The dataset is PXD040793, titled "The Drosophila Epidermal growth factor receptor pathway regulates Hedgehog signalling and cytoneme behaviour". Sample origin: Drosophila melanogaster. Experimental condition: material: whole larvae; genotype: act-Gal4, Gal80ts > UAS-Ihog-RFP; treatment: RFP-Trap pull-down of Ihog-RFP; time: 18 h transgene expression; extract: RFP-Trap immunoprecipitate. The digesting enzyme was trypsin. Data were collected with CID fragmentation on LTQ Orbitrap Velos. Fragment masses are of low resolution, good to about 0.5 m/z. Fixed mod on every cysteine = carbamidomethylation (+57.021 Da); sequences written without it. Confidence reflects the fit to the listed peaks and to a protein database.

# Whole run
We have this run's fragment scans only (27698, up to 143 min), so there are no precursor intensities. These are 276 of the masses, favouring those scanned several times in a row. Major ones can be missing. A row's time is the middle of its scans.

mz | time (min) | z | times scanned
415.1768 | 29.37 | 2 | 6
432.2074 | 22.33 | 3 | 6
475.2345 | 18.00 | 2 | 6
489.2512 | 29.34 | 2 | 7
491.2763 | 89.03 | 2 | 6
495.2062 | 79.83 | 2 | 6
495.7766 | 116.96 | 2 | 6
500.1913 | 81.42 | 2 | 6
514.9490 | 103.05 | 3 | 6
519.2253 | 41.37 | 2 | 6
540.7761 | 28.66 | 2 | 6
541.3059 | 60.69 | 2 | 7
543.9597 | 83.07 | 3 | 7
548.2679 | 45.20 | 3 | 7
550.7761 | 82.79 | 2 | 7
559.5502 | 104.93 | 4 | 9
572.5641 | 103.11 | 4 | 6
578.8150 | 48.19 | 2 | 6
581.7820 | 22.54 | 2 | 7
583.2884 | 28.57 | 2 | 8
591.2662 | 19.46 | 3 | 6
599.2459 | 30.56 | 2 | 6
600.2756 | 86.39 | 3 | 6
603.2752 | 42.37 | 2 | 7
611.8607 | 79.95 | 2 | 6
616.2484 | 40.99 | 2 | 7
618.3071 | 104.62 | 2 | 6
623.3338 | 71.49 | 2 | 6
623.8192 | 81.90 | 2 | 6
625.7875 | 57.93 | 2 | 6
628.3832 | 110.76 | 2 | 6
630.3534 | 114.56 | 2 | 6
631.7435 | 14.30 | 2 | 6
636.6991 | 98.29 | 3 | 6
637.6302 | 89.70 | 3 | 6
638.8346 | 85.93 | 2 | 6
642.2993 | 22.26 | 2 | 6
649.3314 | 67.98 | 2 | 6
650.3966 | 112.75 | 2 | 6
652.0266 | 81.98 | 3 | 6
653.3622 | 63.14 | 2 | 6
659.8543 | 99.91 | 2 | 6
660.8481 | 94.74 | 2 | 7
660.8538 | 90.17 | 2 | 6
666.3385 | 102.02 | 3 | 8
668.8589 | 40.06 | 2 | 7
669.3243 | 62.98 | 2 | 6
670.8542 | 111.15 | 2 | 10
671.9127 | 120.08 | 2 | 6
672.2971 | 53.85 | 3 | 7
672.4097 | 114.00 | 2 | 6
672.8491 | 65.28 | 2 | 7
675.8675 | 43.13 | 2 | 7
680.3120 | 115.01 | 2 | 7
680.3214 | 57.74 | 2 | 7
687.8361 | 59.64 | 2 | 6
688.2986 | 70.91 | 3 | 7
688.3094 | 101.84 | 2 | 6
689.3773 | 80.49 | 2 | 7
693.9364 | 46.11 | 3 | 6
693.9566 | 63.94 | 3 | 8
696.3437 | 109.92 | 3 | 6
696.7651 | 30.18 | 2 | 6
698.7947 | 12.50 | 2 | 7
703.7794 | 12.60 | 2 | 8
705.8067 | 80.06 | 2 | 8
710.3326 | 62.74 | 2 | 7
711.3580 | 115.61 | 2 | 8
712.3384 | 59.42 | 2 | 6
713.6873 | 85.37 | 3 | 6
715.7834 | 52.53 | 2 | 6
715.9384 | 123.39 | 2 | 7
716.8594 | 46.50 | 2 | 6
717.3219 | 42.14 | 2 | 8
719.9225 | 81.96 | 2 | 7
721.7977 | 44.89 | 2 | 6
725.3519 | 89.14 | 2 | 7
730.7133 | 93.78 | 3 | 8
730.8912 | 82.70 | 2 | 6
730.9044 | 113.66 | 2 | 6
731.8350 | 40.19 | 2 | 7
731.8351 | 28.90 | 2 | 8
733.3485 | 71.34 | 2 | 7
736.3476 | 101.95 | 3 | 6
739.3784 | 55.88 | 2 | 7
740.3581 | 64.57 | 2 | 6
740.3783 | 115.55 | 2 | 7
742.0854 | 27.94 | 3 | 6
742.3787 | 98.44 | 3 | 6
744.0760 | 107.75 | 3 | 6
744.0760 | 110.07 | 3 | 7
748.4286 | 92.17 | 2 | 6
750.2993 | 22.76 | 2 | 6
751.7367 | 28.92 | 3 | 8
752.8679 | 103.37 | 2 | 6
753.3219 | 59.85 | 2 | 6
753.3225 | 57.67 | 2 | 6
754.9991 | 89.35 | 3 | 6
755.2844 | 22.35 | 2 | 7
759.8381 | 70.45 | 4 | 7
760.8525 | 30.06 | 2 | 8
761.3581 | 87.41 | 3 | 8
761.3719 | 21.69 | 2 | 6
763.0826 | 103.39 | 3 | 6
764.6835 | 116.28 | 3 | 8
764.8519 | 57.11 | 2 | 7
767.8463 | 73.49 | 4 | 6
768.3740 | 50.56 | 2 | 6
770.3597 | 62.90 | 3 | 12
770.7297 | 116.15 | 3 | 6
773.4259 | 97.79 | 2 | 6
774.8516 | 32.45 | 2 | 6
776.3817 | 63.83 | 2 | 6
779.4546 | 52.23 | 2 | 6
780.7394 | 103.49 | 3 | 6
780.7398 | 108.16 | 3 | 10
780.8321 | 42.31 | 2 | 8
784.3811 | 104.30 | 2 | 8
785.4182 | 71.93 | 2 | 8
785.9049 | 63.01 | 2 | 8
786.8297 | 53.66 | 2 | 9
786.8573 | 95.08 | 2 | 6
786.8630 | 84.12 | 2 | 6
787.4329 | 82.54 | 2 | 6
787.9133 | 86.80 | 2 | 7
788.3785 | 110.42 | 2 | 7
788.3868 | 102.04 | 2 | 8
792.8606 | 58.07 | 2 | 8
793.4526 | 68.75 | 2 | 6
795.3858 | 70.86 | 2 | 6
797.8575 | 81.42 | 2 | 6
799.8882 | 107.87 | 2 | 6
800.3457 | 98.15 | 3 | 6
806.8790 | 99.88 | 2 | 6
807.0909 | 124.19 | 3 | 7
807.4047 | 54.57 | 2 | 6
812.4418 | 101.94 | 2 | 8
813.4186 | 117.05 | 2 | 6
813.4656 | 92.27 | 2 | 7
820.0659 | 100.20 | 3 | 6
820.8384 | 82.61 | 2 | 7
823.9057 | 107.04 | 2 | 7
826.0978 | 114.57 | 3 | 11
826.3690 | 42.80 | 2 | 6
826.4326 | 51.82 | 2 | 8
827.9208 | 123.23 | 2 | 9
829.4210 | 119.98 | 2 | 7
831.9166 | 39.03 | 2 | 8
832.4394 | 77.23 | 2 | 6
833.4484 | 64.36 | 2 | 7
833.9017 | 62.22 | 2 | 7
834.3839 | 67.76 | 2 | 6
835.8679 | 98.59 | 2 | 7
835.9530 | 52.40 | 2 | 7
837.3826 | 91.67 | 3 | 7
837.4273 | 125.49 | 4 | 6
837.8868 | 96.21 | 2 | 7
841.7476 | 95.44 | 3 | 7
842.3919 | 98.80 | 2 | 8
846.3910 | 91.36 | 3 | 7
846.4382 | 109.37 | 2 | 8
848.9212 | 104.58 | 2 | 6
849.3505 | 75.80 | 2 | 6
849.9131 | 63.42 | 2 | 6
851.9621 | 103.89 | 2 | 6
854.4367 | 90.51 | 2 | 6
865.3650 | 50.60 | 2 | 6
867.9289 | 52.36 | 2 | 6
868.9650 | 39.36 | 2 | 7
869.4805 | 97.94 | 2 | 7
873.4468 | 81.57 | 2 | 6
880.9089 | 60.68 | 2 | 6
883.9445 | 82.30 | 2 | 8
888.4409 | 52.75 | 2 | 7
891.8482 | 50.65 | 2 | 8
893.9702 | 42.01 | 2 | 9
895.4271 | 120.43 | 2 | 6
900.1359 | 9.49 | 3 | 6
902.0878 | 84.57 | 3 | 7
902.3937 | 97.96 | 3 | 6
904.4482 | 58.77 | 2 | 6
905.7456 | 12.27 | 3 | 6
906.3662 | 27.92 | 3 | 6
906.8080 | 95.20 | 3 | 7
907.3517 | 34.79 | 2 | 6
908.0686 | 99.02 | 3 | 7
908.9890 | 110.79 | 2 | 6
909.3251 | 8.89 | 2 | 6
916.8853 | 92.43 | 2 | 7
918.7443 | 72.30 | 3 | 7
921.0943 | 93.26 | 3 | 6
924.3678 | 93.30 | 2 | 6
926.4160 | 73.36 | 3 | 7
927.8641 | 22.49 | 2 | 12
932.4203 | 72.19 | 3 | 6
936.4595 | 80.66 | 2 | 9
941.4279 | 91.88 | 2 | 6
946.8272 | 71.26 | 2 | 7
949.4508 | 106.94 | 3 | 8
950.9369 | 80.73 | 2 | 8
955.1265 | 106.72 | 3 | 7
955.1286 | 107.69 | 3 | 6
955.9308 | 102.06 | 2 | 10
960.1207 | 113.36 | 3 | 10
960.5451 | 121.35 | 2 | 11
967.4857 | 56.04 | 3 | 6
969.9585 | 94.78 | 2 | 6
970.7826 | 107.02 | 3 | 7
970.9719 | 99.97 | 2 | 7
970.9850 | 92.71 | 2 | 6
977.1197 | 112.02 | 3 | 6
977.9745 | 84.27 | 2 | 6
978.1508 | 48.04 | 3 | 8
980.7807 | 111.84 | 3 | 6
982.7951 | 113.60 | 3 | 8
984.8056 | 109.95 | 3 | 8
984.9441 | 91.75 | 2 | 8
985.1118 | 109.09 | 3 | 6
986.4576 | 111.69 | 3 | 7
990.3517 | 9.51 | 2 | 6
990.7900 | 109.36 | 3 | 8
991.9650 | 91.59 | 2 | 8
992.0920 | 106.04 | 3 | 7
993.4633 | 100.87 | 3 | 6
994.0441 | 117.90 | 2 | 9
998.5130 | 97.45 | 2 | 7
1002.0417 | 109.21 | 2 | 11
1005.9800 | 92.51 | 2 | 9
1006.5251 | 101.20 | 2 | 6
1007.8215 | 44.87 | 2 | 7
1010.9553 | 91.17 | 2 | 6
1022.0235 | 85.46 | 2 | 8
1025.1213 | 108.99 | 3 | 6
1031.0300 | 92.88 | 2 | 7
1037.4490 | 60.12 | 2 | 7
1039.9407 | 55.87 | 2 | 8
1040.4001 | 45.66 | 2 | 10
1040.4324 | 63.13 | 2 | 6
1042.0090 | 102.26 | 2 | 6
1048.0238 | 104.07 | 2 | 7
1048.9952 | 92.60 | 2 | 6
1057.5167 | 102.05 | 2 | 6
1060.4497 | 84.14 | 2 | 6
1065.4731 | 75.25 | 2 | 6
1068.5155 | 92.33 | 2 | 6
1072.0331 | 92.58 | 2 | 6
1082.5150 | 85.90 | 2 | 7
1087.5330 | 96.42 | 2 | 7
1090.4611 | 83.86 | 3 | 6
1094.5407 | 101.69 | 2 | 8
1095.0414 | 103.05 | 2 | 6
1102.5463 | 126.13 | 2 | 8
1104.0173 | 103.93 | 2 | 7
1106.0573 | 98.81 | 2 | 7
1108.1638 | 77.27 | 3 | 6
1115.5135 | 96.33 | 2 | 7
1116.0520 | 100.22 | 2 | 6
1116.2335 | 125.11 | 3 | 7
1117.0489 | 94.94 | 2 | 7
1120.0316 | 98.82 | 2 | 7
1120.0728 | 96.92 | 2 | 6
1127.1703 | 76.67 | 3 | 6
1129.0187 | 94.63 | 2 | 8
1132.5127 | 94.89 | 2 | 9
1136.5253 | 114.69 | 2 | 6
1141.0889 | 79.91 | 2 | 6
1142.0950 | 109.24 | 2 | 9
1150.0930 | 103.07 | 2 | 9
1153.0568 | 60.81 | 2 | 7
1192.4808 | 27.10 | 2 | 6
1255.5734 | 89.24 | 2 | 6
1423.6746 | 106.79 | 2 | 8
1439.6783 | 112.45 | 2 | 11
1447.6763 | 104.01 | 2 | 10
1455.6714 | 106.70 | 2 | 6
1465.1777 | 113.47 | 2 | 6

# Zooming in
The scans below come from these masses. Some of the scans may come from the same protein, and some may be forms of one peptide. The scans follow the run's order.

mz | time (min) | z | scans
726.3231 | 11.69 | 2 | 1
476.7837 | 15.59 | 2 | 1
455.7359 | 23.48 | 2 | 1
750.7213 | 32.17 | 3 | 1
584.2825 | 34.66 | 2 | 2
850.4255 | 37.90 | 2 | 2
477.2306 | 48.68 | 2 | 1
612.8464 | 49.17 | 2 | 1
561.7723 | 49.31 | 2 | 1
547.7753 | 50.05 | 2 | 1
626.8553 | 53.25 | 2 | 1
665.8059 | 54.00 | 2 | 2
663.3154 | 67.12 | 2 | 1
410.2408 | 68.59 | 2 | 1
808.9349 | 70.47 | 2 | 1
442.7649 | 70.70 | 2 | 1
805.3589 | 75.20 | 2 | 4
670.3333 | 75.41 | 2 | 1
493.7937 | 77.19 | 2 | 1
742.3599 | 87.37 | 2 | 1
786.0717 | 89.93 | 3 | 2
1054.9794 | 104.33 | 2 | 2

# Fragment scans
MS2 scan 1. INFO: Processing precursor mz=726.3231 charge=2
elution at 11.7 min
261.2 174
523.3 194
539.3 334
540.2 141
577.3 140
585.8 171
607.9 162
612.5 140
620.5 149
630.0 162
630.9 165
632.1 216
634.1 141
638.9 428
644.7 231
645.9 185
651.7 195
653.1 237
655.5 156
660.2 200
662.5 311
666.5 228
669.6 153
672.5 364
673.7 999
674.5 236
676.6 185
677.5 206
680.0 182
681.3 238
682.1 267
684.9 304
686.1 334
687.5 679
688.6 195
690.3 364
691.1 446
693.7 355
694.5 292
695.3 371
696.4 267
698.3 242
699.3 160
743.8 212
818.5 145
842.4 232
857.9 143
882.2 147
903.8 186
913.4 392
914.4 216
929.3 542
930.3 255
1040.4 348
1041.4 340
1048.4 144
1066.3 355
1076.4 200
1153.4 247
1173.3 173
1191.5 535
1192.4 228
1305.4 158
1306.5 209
Match: AGGLSHSTSDYDNK
Estimated confidence: 99%
Competing matches: none close
From: Sorting nexin (SH3PX1, Q9NCC3)
Annotation: y2 at 261.2; b6 at 523.3; y4 at 539.3; y4 isotope at 540.2; y10 2+ at 577.3; y12 2+ at 662.5; y13 2+ at 691.1; y7 at 842.4; b10 at 913.4; b10 isotope at 914.4; y8 at 929.3; y8 isotope at 930.3; y9-H2O or a11 at 1048.4; y9 at 1066.3; b11 at 1076.4; y10 at 1153.4; b12-H2O at 1173.3; b12 at 1191.5; b12 isotope at 1192.4; b13 at 1305.4; y12-NH3 at 1306.5

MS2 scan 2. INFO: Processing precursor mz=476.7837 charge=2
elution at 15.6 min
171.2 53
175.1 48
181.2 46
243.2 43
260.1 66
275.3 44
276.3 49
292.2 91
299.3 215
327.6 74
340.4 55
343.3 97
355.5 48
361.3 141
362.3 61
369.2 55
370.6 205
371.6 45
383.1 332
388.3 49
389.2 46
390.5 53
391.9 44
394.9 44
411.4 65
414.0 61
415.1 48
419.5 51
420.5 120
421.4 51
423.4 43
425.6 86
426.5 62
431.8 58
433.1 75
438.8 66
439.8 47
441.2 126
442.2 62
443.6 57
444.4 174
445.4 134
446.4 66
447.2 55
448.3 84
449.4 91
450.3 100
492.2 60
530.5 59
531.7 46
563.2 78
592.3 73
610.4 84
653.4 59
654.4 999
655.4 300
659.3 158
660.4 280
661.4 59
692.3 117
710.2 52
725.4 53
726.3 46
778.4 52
Match: no reliable match

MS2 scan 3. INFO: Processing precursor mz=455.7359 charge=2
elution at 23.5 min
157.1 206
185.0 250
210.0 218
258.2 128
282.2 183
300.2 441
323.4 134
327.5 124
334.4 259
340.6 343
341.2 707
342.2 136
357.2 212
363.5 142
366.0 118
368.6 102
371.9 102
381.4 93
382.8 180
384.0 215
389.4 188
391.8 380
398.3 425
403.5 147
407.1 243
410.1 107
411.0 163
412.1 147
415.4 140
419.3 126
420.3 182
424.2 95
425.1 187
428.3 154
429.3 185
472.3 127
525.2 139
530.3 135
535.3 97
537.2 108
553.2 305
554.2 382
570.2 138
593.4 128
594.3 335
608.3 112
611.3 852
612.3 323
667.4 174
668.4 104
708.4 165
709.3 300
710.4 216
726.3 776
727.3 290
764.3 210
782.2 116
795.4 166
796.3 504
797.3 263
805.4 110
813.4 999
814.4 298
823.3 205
Match: DSDHVLPK
Estimated confidence: 98%
Competing matches: none close
From: LD45607p (CG31879, Q7KTG0)
Annotation: b2-H2O at 185.0; y3 at 357.2; y7 2+ at 398.3; b5 at 554.2; y5 at 593.4; b6 at 667.4; y6 at 708.4; b7 at 764.3; y7 at 795.4

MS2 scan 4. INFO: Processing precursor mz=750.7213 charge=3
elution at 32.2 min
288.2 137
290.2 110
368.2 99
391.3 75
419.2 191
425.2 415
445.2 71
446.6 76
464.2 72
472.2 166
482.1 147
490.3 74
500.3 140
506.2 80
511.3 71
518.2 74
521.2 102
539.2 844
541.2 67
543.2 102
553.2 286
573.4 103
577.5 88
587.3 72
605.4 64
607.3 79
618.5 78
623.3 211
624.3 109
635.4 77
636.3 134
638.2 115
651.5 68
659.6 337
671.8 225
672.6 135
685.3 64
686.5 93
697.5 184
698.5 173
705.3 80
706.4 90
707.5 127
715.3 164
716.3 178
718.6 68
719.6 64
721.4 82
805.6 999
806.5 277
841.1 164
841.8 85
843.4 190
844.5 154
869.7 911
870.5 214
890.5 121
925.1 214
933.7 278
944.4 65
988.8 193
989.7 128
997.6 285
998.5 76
Match: QQQQGAPAVAGENKPSGTSGLPK
Estimated confidence: 99%
Competing matches: none close
From: Mediator of RNA polymerase II transcription subunit 14 (MED14, Q9W0P8)
Annotation: b3-NH3 at 368.2; y11 2+ at 543.2; b5-NH3 at 553.2; b6-H2O at 623.3; b6-H2O isotope at 624.3; y13 2+ at 636.3; y7 or y21-H2O 3+ at 659.6; y14 2+ at 671.8; y15 2+ or b7-NH3 at 721.4; y17 2+ at 805.6; y18 2+ at 841.1; y9 at 843.4; y19 2+ at 869.7; b9-H2O at 890.5; y20 2+ at 933.7; y21 2+ at 997.6

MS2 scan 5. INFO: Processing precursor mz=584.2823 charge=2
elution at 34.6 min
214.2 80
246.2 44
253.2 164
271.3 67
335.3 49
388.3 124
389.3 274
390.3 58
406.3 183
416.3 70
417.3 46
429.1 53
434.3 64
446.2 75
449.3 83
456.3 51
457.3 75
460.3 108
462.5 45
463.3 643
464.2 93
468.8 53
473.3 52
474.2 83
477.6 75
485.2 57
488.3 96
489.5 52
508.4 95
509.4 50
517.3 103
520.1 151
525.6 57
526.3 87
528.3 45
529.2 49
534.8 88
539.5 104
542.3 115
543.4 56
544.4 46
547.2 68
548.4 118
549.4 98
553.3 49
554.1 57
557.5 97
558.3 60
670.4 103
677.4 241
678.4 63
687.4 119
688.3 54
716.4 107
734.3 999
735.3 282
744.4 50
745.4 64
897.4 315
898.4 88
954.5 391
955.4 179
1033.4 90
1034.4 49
Match: VNGYGLTGCAR
Estimated confidence: 99%
Competing matches: none close
From: Fatty acid synthase (FASN1, B7Z001)
Annotation: b2 at 214.2; y2 at 246.2; b3-H2O at 253.2; b3 at 271.3; y3 or a4 at 406.3; b4-H2O at 416.3; b4 at 434.3; y4-NH3 at 446.2; y8 2+ at 449.3; y4 at 463.3; y4 isotope at 464.2; b5-H2O at 473.3; b5-NH3 at 474.2; y10 2+ at 534.8; y5-NH3 at 547.2; y6 at 677.4; y6 isotope at 678.4; b7-H2O at 687.4; y7-H2O at 716.4; y7 at 734.3; y7 isotope at 735.3; b8-H2O at 744.4; b8-NH3 at 745.4; y8 at 897.4; y8 isotope at 898.4; y9 at 954.5; y9 isotope at 955.4

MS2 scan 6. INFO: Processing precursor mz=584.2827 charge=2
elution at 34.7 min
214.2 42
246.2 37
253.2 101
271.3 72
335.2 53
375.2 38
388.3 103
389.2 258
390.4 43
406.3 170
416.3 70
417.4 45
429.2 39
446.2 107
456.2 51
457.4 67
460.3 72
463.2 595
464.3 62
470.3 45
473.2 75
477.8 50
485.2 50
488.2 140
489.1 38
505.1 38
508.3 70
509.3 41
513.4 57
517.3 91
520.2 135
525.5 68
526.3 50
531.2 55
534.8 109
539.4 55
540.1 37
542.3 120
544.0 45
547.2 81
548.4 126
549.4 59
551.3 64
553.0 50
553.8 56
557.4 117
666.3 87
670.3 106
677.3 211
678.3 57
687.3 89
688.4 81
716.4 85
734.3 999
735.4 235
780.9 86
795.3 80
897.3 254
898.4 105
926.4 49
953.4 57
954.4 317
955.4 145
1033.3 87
The same precursor as scan 5 and at about the same time. Recurring here: scan 5's b2, y2, y4, y6, y7, y8, y9 and y10 2+.
Match: VNGYGLTGCAR
Estimated confidence: 99%
Competing matches: none close
From: Fatty acid synthase (FASN1, B7Z001)
Annotation: b2 at 214.2; y2 at 246.2; b3-H2O at 253.2; y3 or a4 at 406.3; b4-H2O at 416.3; y4-NH3 at 446.2; y4 at 463.2; y4 isotope at 464.3; b5-H2O at 473.2; y9 2+ at 477.8; y10 2+ at 534.8; y5-NH3 at 547.2; y6 at 677.3; y6 isotope at 678.3; b7-H2O at 687.3; y7-H2O at 716.4; y7 at 734.3; y7 isotope at 735.4; y8 at 897.3; y8 isotope at 898.4; y9 at 954.4; y9 isotope at 955.4

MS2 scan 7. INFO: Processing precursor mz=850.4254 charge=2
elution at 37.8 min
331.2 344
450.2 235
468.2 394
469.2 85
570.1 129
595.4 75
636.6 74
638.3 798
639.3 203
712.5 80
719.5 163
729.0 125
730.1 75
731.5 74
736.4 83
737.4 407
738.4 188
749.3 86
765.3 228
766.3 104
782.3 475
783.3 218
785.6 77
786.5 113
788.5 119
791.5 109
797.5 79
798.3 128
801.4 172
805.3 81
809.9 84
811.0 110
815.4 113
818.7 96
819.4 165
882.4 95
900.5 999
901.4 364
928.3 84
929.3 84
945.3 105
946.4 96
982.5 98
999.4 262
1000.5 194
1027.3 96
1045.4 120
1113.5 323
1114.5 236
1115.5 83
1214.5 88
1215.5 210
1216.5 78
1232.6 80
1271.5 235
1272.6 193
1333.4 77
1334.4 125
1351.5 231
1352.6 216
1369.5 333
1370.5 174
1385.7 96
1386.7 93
Match: ENANGTNVYVGIHPSK
Estimated confidence: 99%
Competing matches: none close
From: GEO07453p1 (RpL26, Q9VVU2)
Annotation: y3 at 331.2; y4-H2O at 450.2; y4 at 468.2; y4 isotope at 469.2; b6-NH3 at 570.1; y12 2+ at 636.6; y6 at 638.3; y6 isotope at 639.3; y14 2+ at 729.0; y7 at 737.4; y7 isotope at 738.4; b8-H2O at 782.3; y8-H2O at 882.4; y8 at 900.5; y8 isotope at 901.4; b9-H2O at 945.3; y9-NH3 at 982.5; y9 at 999.4; y9 isotope at 1000.5; b10-NH3 at 1045.4; y10 at 1113.5; y10 isotope at 1114.5; y11 or b12-H2O at 1214.5; b12-NH3 at 1215.5; b12-NH3 isotope at 1216.5; b12 at 1232.6; y12 at 1271.5; y12 isotope at 1272.6; b13-H2O at 1351.5; b13 at 1369.5; b13 isotope at 1370.5; y13 at 1385.7; y13 isotope at 1386.7

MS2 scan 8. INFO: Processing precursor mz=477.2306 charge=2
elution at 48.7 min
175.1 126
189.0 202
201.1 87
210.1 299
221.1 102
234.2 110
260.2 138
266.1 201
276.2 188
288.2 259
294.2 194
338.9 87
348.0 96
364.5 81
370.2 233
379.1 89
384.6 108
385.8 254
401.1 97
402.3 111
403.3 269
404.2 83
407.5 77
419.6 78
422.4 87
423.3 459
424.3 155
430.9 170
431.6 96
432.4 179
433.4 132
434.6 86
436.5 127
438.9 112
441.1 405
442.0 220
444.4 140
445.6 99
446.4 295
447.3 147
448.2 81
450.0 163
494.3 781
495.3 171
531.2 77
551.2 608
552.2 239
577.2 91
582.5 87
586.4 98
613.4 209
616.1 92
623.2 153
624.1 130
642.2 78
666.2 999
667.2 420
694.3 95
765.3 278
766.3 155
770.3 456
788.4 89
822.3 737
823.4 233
Match: MGVDQFTR
Estimated confidence: 99%
Competing matches: none close
From: RH24570p (CG2907, Q8IGG7)
Annotation: y1 at 175.1; b2 at 189.0; y2 or y4 2+ at 276.2; y3 at 423.3; y3 isotope at 424.3; b5 at 531.2; y4 at 551.2; y4 isotope at 552.2; y5 at 666.2; y5 isotope at 667.2; y6 at 765.3; y6 isotope at 766.3; y7 at 822.3; y7 isotope at 823.4

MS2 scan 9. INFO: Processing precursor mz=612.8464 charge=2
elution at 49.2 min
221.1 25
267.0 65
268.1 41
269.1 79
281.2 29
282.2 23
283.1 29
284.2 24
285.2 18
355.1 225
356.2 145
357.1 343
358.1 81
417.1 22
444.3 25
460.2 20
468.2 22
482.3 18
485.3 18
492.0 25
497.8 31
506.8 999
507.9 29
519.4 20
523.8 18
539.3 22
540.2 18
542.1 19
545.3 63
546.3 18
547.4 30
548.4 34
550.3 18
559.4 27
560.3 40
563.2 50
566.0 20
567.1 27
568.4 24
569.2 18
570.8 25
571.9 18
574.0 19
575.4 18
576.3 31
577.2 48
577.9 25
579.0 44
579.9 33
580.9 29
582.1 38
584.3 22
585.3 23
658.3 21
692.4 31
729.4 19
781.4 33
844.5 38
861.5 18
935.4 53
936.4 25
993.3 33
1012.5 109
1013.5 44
Match: IVPADAITPAEK
Estimated confidence: 99%
Competing matches: none close
From: Mediator of RNA polymerase II transcription subunit 14 (MED14, Q9W0P8)
Annotation: y4 at 444.3; a5 at 468.2; y10 2+ at 506.8; a6 at 539.3; y5 at 545.3; y5 isotope at 546.3; y6 at 658.3; b8 at 781.4; y8 at 844.5; y10 at 1012.5; y10 isotope at 1013.5

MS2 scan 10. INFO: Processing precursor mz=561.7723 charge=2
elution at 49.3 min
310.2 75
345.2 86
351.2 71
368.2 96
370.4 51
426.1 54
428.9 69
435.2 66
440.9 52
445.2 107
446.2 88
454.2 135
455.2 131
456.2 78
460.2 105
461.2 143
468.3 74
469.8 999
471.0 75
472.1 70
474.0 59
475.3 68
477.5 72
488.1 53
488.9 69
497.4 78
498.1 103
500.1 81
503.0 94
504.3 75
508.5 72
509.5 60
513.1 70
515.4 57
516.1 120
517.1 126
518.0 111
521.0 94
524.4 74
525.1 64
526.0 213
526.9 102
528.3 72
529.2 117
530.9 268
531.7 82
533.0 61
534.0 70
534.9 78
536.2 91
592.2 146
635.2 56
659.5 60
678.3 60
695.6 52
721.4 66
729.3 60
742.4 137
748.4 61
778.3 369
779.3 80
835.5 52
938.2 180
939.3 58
Match: ALCGEFNGVR
Estimated confidence: 99%
Competing matches: none close
From: Serine protease grass (grass, Q9VB68)
Annotation: b3 at 345.2; y4 at 445.2; y8 2+ at 469.8; b5-H2O at 513.1; y5 at 592.2; b6 at 678.3; y6 at 721.4; y7 at 778.3; y7 isotope at 779.3; y8 at 938.2; y8 isotope at 939.3

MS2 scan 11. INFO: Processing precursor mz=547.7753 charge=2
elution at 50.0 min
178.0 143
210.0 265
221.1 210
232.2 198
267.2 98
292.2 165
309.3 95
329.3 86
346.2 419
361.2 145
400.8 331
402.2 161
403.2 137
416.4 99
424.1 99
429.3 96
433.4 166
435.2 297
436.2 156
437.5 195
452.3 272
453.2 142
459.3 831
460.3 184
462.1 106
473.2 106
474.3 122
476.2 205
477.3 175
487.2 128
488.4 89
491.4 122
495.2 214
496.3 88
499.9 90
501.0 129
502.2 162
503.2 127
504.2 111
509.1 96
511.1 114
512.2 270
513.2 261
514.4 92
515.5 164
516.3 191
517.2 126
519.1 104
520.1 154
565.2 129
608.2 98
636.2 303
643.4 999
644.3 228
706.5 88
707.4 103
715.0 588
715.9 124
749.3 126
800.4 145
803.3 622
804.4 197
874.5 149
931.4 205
Match: YGACLALNGR
Estimated confidence: 99%
Competing matches: none close
From: RH24570p (CG2907, Q8IGG7)
Annotation: b2 at 221.1; y2 at 232.2; b3 at 292.2; y3 at 346.2; a4 at 424.1; b4 at 452.3; y4 at 459.3; y4 isotope at 460.3; b5 at 565.2; b6 at 636.2; y6 at 643.4; y6 isotope at 644.3; b7 at 749.3; y7 at 803.3; y7 isotope at 804.4; y8 at 874.5; y9 at 931.4

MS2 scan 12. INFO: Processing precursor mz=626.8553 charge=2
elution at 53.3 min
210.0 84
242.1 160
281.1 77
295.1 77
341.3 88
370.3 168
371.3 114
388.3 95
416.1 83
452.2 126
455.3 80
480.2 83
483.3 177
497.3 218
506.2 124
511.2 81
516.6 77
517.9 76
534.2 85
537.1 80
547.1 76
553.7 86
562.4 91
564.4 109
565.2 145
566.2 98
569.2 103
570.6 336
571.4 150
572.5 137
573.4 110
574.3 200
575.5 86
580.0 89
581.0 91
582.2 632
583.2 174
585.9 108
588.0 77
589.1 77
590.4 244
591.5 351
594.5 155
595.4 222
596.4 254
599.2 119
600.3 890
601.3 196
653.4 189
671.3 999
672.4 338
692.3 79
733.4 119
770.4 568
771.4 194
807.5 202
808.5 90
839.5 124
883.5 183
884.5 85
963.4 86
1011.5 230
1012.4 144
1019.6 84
Match: LQQLVAPDNVR
Estimated confidence: 99%
Competing matches: none close
From: Serine protease inhibitor 27A (Spn27A, Q9V3N1)
Annotation: b2 at 242.1; b3 at 370.3; y3 at 388.3; a4 at 455.3; b4 at 483.3; y9 2+ at 506.2; b5-H2O at 564.4; y10 2+ at 570.6; b5 at 582.2; b5 isotope at 583.2; y5 at 600.3; y5 isotope at 601.3; b6 at 653.4; y6 at 671.3; y6 isotope at 672.4; b7-NH3 at 733.4; y7 at 770.4; y7 isotope at 771.4; y8 at 883.5; y8 isotope at 884.5; y9 at 1011.5; y9 isotope at 1012.4

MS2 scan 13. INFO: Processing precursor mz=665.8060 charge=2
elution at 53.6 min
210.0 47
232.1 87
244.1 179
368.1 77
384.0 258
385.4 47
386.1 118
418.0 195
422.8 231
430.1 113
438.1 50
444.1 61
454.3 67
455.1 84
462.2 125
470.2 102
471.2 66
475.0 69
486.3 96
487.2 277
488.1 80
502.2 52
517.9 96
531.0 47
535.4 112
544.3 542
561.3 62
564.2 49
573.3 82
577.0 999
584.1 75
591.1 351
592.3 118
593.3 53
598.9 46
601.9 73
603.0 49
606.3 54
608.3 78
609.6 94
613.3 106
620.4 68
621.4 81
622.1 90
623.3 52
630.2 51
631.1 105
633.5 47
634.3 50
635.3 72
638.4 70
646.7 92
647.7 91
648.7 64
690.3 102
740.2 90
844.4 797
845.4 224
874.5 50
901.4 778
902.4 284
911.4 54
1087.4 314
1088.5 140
Match: DQWGPGVETADR
Estimated confidence: 99%
Competing matches: none close
From: Exocyst complex component 1 (Sec3, Q9VVG4)
Annotation: b2 at 244.1; y8 2+ at 422.8; b3 at 430.1; y4-H2O at 444.1; y4 at 462.2; b4-NH3 at 470.2; b4 at 487.2; b4 isotope at 488.1; y10 2+ at 544.3; b5 at 584.1; y5 at 591.1; y5 isotope at 592.3; y11 2+ at 608.3; y6 at 690.3; b7 at 740.2; y8 at 844.4; y8 isotope at 845.4; y9 at 901.4; y9 isotope at 902.4; y10 at 1087.4; y10 isotope at 1088.5

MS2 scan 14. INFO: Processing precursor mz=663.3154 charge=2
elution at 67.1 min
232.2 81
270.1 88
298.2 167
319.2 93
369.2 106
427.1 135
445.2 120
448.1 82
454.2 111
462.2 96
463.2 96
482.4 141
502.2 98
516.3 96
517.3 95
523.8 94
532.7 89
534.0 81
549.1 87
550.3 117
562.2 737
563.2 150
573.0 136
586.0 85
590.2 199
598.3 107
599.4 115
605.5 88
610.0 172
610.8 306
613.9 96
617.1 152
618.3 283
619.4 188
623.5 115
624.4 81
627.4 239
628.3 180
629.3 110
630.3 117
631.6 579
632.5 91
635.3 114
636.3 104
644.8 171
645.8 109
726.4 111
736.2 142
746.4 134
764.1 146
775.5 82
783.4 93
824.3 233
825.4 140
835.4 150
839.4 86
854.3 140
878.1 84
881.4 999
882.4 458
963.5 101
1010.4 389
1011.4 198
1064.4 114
Match: DSLEGYVNETAK
Estimated confidence: 99%
Competing matches: none close
From: Exocyst complex component 2 (Sec5, Q9VQQ9)
Annotation: y3 at 319.2; b4-H2O at 427.1; b4 at 445.2; y4 at 448.1; b5 at 502.2; y5 at 562.2; y5 isotope at 563.2; y7 at 824.3; y7 isotope at 825.4; y8 at 881.4; y8 isotope at 882.4; y9 at 1010.4; y9 isotope at 1011.4

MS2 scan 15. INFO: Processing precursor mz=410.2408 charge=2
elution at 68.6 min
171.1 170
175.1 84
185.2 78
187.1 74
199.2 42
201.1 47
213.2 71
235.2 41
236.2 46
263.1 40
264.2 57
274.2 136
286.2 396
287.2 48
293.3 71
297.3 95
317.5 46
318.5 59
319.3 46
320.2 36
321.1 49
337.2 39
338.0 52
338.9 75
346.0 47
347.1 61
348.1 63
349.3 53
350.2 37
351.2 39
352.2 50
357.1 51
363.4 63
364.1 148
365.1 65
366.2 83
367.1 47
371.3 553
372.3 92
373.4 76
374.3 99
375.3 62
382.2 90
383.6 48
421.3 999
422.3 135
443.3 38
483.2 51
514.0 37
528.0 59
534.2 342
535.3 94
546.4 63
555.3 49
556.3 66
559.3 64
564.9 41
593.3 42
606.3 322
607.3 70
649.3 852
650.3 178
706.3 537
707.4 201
Match: LGDIFVR
Estimated confidence: 99%
Competing matches: none close
From: Exocyst complex component 2 (Sec5, Q9VQQ9)
Annotation: b2 at 171.1; y1 at 175.1; y2 at 274.2; b3 at 286.2; y3 at 421.3; y3 isotope at 422.3; y4 at 534.2; y4 isotope at 535.3; b5 at 546.4; y5 at 649.3; y5 isotope at 650.3; y6 at 706.3; y6 isotope at 707.4

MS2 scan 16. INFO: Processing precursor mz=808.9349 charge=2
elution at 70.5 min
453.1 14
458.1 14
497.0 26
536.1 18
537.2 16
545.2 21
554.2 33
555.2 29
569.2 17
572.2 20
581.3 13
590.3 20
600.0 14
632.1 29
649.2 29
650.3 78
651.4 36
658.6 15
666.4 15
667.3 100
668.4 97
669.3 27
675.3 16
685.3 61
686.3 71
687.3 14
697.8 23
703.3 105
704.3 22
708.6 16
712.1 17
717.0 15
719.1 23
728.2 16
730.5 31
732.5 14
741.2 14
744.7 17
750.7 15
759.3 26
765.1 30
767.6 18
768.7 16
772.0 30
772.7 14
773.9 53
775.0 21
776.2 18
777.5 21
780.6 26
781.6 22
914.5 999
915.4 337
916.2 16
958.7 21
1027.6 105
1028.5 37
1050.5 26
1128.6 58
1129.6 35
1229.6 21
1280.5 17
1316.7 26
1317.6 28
Match: SNVSTTLPSGQLSAVR
Estimated confidence: 99%
Competing matches: none close
From: Carmine, isoform A (cm, O76928)
Annotation: y5 at 545.2; b7-H2O at 685.3; b7-NH3 at 686.3; b7-NH3 isotope at 687.3; b7 at 703.3; b7 isotope at 704.3; y7 at 730.5; y9 at 914.5; y9 isotope at 915.4; y10 at 1027.6; y10 isotope at 1028.5; y11 at 1128.6; y11 isotope at 1129.6; y12 at 1229.6; y13 at 1316.7

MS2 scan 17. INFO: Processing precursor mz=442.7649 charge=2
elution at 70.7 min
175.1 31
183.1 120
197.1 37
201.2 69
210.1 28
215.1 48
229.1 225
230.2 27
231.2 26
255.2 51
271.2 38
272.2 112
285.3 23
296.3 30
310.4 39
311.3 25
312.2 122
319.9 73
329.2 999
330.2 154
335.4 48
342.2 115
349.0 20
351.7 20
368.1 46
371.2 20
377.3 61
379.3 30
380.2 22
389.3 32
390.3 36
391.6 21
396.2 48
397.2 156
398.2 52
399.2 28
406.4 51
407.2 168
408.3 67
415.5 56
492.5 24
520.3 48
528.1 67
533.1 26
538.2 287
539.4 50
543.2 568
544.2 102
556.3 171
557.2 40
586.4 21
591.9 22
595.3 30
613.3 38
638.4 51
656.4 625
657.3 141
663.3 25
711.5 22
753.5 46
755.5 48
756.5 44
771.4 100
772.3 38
Match: LDLTIGPR
Estimated confidence: 99%
Competing matches: none close
From: Carmine, isoform A (cm, O76928)
Annotation: y1 at 175.1; b2 at 229.1; y2-NH3 at 255.2; y2 at 272.2; y3-NH3 at 312.2; y3 at 329.2; b3 at 342.2; y5 at 543.2; y5 isotope at 544.2; b5 at 556.3; b5 isotope at 557.2; b6-H2O at 595.3; b6 at 613.3; y6-H2O at 638.4; y6 at 656.4; y6 isotope at 657.3; y7-H2O at 753.5; y7 at 771.4; y7 isotope at 772.3

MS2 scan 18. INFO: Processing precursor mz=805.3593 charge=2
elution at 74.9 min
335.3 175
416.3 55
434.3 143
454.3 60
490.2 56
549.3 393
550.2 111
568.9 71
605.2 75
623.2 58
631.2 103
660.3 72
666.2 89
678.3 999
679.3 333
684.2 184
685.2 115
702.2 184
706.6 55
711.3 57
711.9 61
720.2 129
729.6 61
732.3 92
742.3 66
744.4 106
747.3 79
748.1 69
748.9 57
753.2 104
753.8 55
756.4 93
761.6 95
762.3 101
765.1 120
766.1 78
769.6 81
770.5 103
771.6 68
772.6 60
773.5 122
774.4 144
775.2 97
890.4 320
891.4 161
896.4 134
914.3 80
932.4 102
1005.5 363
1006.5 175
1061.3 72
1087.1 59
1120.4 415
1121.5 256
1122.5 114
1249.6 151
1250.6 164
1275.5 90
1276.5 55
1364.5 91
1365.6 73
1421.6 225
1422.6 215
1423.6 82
Match: STGDEDDVIEDVTSK
Estimated confidence: 99%
Competing matches: none close
From: Hulk, isoform F (hlk, E1JGY6)
Annotation: y3 at 335.3; y4-H2O at 416.3; y4 at 434.3; b5 at 490.2; y5 at 549.3; y5 isotope at 550.2; b6 at 605.2; y6-H2O at 660.3; y6 at 678.3; y6 isotope at 679.3; b7-H2O at 702.2; y13 2+ at 711.3; b7 at 720.2; y14 2+ at 762.3; y7-H2O at 773.5; y7-NH3 at 774.4; y8 at 890.4; y8 isotope at 891.4; b9-H2O at 914.3; b9 at 932.4; y9 at 1005.5; y9 isotope at 1006.5; b10 at 1061.3; y10 at 1120.4; y10 isotope at 1121.5; y11 at 1249.6; b12 at 1275.5; b12 isotope at 1276.5; y12 at 1364.5; y12 isotope at 1365.6; y13 at 1421.6; y13 isotope at 1422.6

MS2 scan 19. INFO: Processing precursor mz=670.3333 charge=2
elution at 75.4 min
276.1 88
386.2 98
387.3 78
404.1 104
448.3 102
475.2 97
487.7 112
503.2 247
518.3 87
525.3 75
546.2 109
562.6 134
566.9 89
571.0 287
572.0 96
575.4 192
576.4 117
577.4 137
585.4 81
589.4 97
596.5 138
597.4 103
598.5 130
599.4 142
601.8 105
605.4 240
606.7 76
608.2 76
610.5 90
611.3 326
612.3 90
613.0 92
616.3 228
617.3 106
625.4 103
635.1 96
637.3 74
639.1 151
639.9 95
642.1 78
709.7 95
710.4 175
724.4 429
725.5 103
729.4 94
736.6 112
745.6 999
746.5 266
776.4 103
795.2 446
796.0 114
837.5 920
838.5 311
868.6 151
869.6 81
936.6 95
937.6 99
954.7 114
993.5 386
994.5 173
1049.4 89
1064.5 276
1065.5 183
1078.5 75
Match: DCAGVILYTAEK
Estimated confidence: 99%
Competing matches: none close
From: Isovaleryl-CoA dehydrogenase, mitochondrial (Ivd, Q9VSL9)
Annotation: b2 or y2 at 276.1; b4 at 404.1; y4 at 448.3; a5 at 475.2; b5 at 503.2; y5 at 611.3; y5 isotope at 612.3; y11 2+ at 613.0; b6 at 616.3; b6 isotope at 617.3; y6 at 724.4; y6 isotope at 725.5; b7 at 729.4; y7 at 837.5; y7 isotope at 838.5; y8 at 936.6; y9 at 993.5; y9 isotope at 994.5; b10 at 1064.5; b10 isotope at 1065.5

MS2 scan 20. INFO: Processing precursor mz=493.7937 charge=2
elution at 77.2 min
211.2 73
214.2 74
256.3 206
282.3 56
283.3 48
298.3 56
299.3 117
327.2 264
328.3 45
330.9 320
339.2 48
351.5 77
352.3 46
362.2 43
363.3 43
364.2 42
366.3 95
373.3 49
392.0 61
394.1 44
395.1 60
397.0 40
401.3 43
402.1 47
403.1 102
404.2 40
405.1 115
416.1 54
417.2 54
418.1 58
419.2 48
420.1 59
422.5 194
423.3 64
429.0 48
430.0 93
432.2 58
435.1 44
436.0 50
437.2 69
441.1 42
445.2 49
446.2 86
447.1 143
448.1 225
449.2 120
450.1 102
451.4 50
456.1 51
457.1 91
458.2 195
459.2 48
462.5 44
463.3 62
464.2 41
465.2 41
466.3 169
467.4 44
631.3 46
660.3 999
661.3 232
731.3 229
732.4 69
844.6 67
Match: AALAPLQFR
Estimated confidence: 99%
Competing matches: none close
From: Dihydropyrimidine dehydrogenase [NADP(+)] (su(r), Q4TWT4)
Annotation: b3 at 256.3; b4 at 327.2; y5 2+ at 330.9; y6 2+ at 366.3; y3-H2O at 432.2; y8 2+ at 458.2; y5 at 660.3; y5 isotope at 661.3; y6 at 731.3; y6 isotope at 732.4; y7 at 844.6

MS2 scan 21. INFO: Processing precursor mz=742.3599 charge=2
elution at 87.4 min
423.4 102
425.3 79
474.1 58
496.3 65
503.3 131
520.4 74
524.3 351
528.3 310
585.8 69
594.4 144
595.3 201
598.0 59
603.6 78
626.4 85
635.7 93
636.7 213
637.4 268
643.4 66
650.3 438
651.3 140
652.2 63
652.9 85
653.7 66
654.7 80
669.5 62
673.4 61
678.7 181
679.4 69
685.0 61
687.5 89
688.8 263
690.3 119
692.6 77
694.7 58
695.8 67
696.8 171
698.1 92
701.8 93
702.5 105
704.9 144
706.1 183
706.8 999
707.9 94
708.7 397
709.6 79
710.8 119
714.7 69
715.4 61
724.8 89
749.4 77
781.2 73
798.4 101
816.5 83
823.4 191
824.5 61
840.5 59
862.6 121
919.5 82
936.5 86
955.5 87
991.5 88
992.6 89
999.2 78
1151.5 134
Match: GSSTCELVFQDLK
Estimated confidence: 90%
Competing matches: none close
From: Isovaleryl-CoA dehydrogenase, mitochondrial (Ivd, Q9VSL9)
Annotation: y8 2+ at 496.3; y4 at 503.3; y5 at 650.3; y5 isotope at 651.3; y6 at 749.4; y7 at 862.6; y8 at 991.5; y9 at 1151.5

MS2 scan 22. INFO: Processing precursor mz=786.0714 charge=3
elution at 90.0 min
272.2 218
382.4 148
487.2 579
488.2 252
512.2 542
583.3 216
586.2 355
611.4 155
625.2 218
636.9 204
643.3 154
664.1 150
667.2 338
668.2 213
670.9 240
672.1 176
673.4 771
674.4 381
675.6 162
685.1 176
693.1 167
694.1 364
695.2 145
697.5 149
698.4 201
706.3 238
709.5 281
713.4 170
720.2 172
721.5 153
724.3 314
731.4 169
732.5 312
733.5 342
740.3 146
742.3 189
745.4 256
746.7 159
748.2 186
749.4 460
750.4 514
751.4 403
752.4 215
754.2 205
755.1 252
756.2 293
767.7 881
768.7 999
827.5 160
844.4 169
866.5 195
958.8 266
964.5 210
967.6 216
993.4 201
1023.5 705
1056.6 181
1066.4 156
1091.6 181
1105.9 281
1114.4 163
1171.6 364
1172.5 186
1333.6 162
Match: SNGLGPVVSGSTNYPVINCPPVK
Estimated confidence: 90%
Competing matches: none close
From: Bifunctional phosphoribosylaminoimidazole carboxylase/phosphoribosylaminoimidazole succinocarboxamide synthetase (Paics, Q9I7S8)
Annotation: y9 2+ at 512.2; y5-NH3 at 583.3; b13 2+ at 586.2; b7 at 625.2; b14 2+ at 667.2; b8-H2O at 706.3; b8 at 724.3; y13 2+ at 745.4; y7 at 827.5; y16 2+ at 866.5; b19 2+ at 958.8; y18 2+ at 964.5; y19 2+ at 993.4; y9 at 1023.5; b12 at 1056.6; b22 2+ at 1105.9; b14 at 1333.6

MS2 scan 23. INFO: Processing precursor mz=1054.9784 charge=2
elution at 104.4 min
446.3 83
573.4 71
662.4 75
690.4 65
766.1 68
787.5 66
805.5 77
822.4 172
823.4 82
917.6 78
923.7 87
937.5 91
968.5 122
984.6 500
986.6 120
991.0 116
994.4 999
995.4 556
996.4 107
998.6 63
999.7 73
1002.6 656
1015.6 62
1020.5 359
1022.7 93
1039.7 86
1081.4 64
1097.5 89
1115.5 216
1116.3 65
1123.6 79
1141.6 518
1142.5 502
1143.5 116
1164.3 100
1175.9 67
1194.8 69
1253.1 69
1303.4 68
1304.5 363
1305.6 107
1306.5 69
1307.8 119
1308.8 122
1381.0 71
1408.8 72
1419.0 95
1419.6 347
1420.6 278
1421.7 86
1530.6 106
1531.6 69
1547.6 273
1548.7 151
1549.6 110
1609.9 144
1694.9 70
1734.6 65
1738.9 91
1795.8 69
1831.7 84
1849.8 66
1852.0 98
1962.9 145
Match: VVDTFQDYFGDCSESVIK
Estimated confidence: 99%
Competing matches: none close
From: Carmine, isoform A (cm, O76928)
Annotation: y4 at 446.3; b6 at 690.4; b7-H2O at 787.5; y7 at 822.4; y7 isotope at 823.4; y8 at 937.5; b8 at 968.5; y9 at 994.4; y9 isotope at 995.4; b9-H2O at 1097.5; b9 at 1115.5; y10-H2O at 1123.6; y10 at 1141.6; y11 at 1304.5; y11 isotope at 1305.6; y12 at 1419.6; y12 isotope at 1420.6; y13-NH3 at 1530.6; y13-NH3 isotope at 1531.6; y13 at 1547.6; y13 isotope at 1548.7; y14 at 1694.9; y15 at 1795.8; b16 at 1849.8; b17 at 1962.9

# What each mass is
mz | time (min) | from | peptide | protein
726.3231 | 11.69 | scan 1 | AGGLSHSTSDYDNK | SH3PX1
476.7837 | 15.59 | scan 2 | unknown | -
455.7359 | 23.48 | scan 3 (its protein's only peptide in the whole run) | DSDHVLPK | LD45607p (Q7KTG0) (rests on one peptide)
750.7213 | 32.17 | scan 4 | QQQQGAPAVAGENKPSGTSGLPK | MED14
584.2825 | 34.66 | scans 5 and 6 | VNGYGLTGCAR | FASN1
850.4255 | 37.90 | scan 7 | ENANGTNVYVGIHPSK | RpL26
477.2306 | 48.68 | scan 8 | MGVDQFTR | RH24570p (Q8IGG7)
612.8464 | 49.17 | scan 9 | IVPADAITPAEK | MED14
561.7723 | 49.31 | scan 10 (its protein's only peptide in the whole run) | ALCGEFNGVR | grass (rests on one peptide)
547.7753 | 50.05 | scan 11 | YGACLALNGR | RH24570p (Q8IGG7)
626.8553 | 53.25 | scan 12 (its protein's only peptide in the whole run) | LQQLVAPDNVR | Spn27A (rests on one peptide)
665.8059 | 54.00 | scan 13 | DQWGPGVETADR | Sec3
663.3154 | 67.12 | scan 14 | DSLEGYVNETAK | Sec5
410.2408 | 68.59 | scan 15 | LGDIFVR | Sec5
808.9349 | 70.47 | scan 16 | SNVSTTLPSGQLSAVR | Carmine, isoform A (O76928)
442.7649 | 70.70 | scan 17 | LDLTIGPR | Carmine, isoform A (O76928)
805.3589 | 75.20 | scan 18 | STGDEDDVIEDVTSK | hlk
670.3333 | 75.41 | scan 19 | DCAGVILYTAEK | Ivd
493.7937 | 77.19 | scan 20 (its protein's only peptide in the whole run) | AALAPLQFR | su(r) (rests on one peptide)
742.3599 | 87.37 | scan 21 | GSSTCELVFQDLK | Ivd
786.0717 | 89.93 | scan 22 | SNGLGPVVSGSTNYPVINCPPVK | Paics
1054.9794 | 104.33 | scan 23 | VVDTFQDYFGDCSESVIK | Carmine, isoform A (O76928)

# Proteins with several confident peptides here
- Scans 4 and 9: 2 peptides of Mediator of RNA polymerase II transcription subunit 14 (MED14, Q9W0P8). These scans cover residues 163-174 and 704-726 of its 1553 residues.
- Scans 8 and 11: 2 peptides of RH24570p (CG2907, Q8IGG7). These scans cover residues 41-50 and 172-179 of its 269 residues.
- Scans 14 and 15: 2 peptides of Exocyst complex component 2 (Sec5, Q9VQQ9). These scans cover residues 704-710 and 838-849 of its 894 residues.
- Scans 16, 17 and 23: 3 peptides of Carmine, isoform A (cm, O76928). These scans cover residues 84-101, 149-164 and 288-295 of its 415 residues.
- Scans 19 and 21: 2 peptides of Isovaleryl-CoA dehydrogenase, mitochondrial (Ivd, Q9VSL9). These scans cover residues 244-256 and 353-364 of its 420 residues.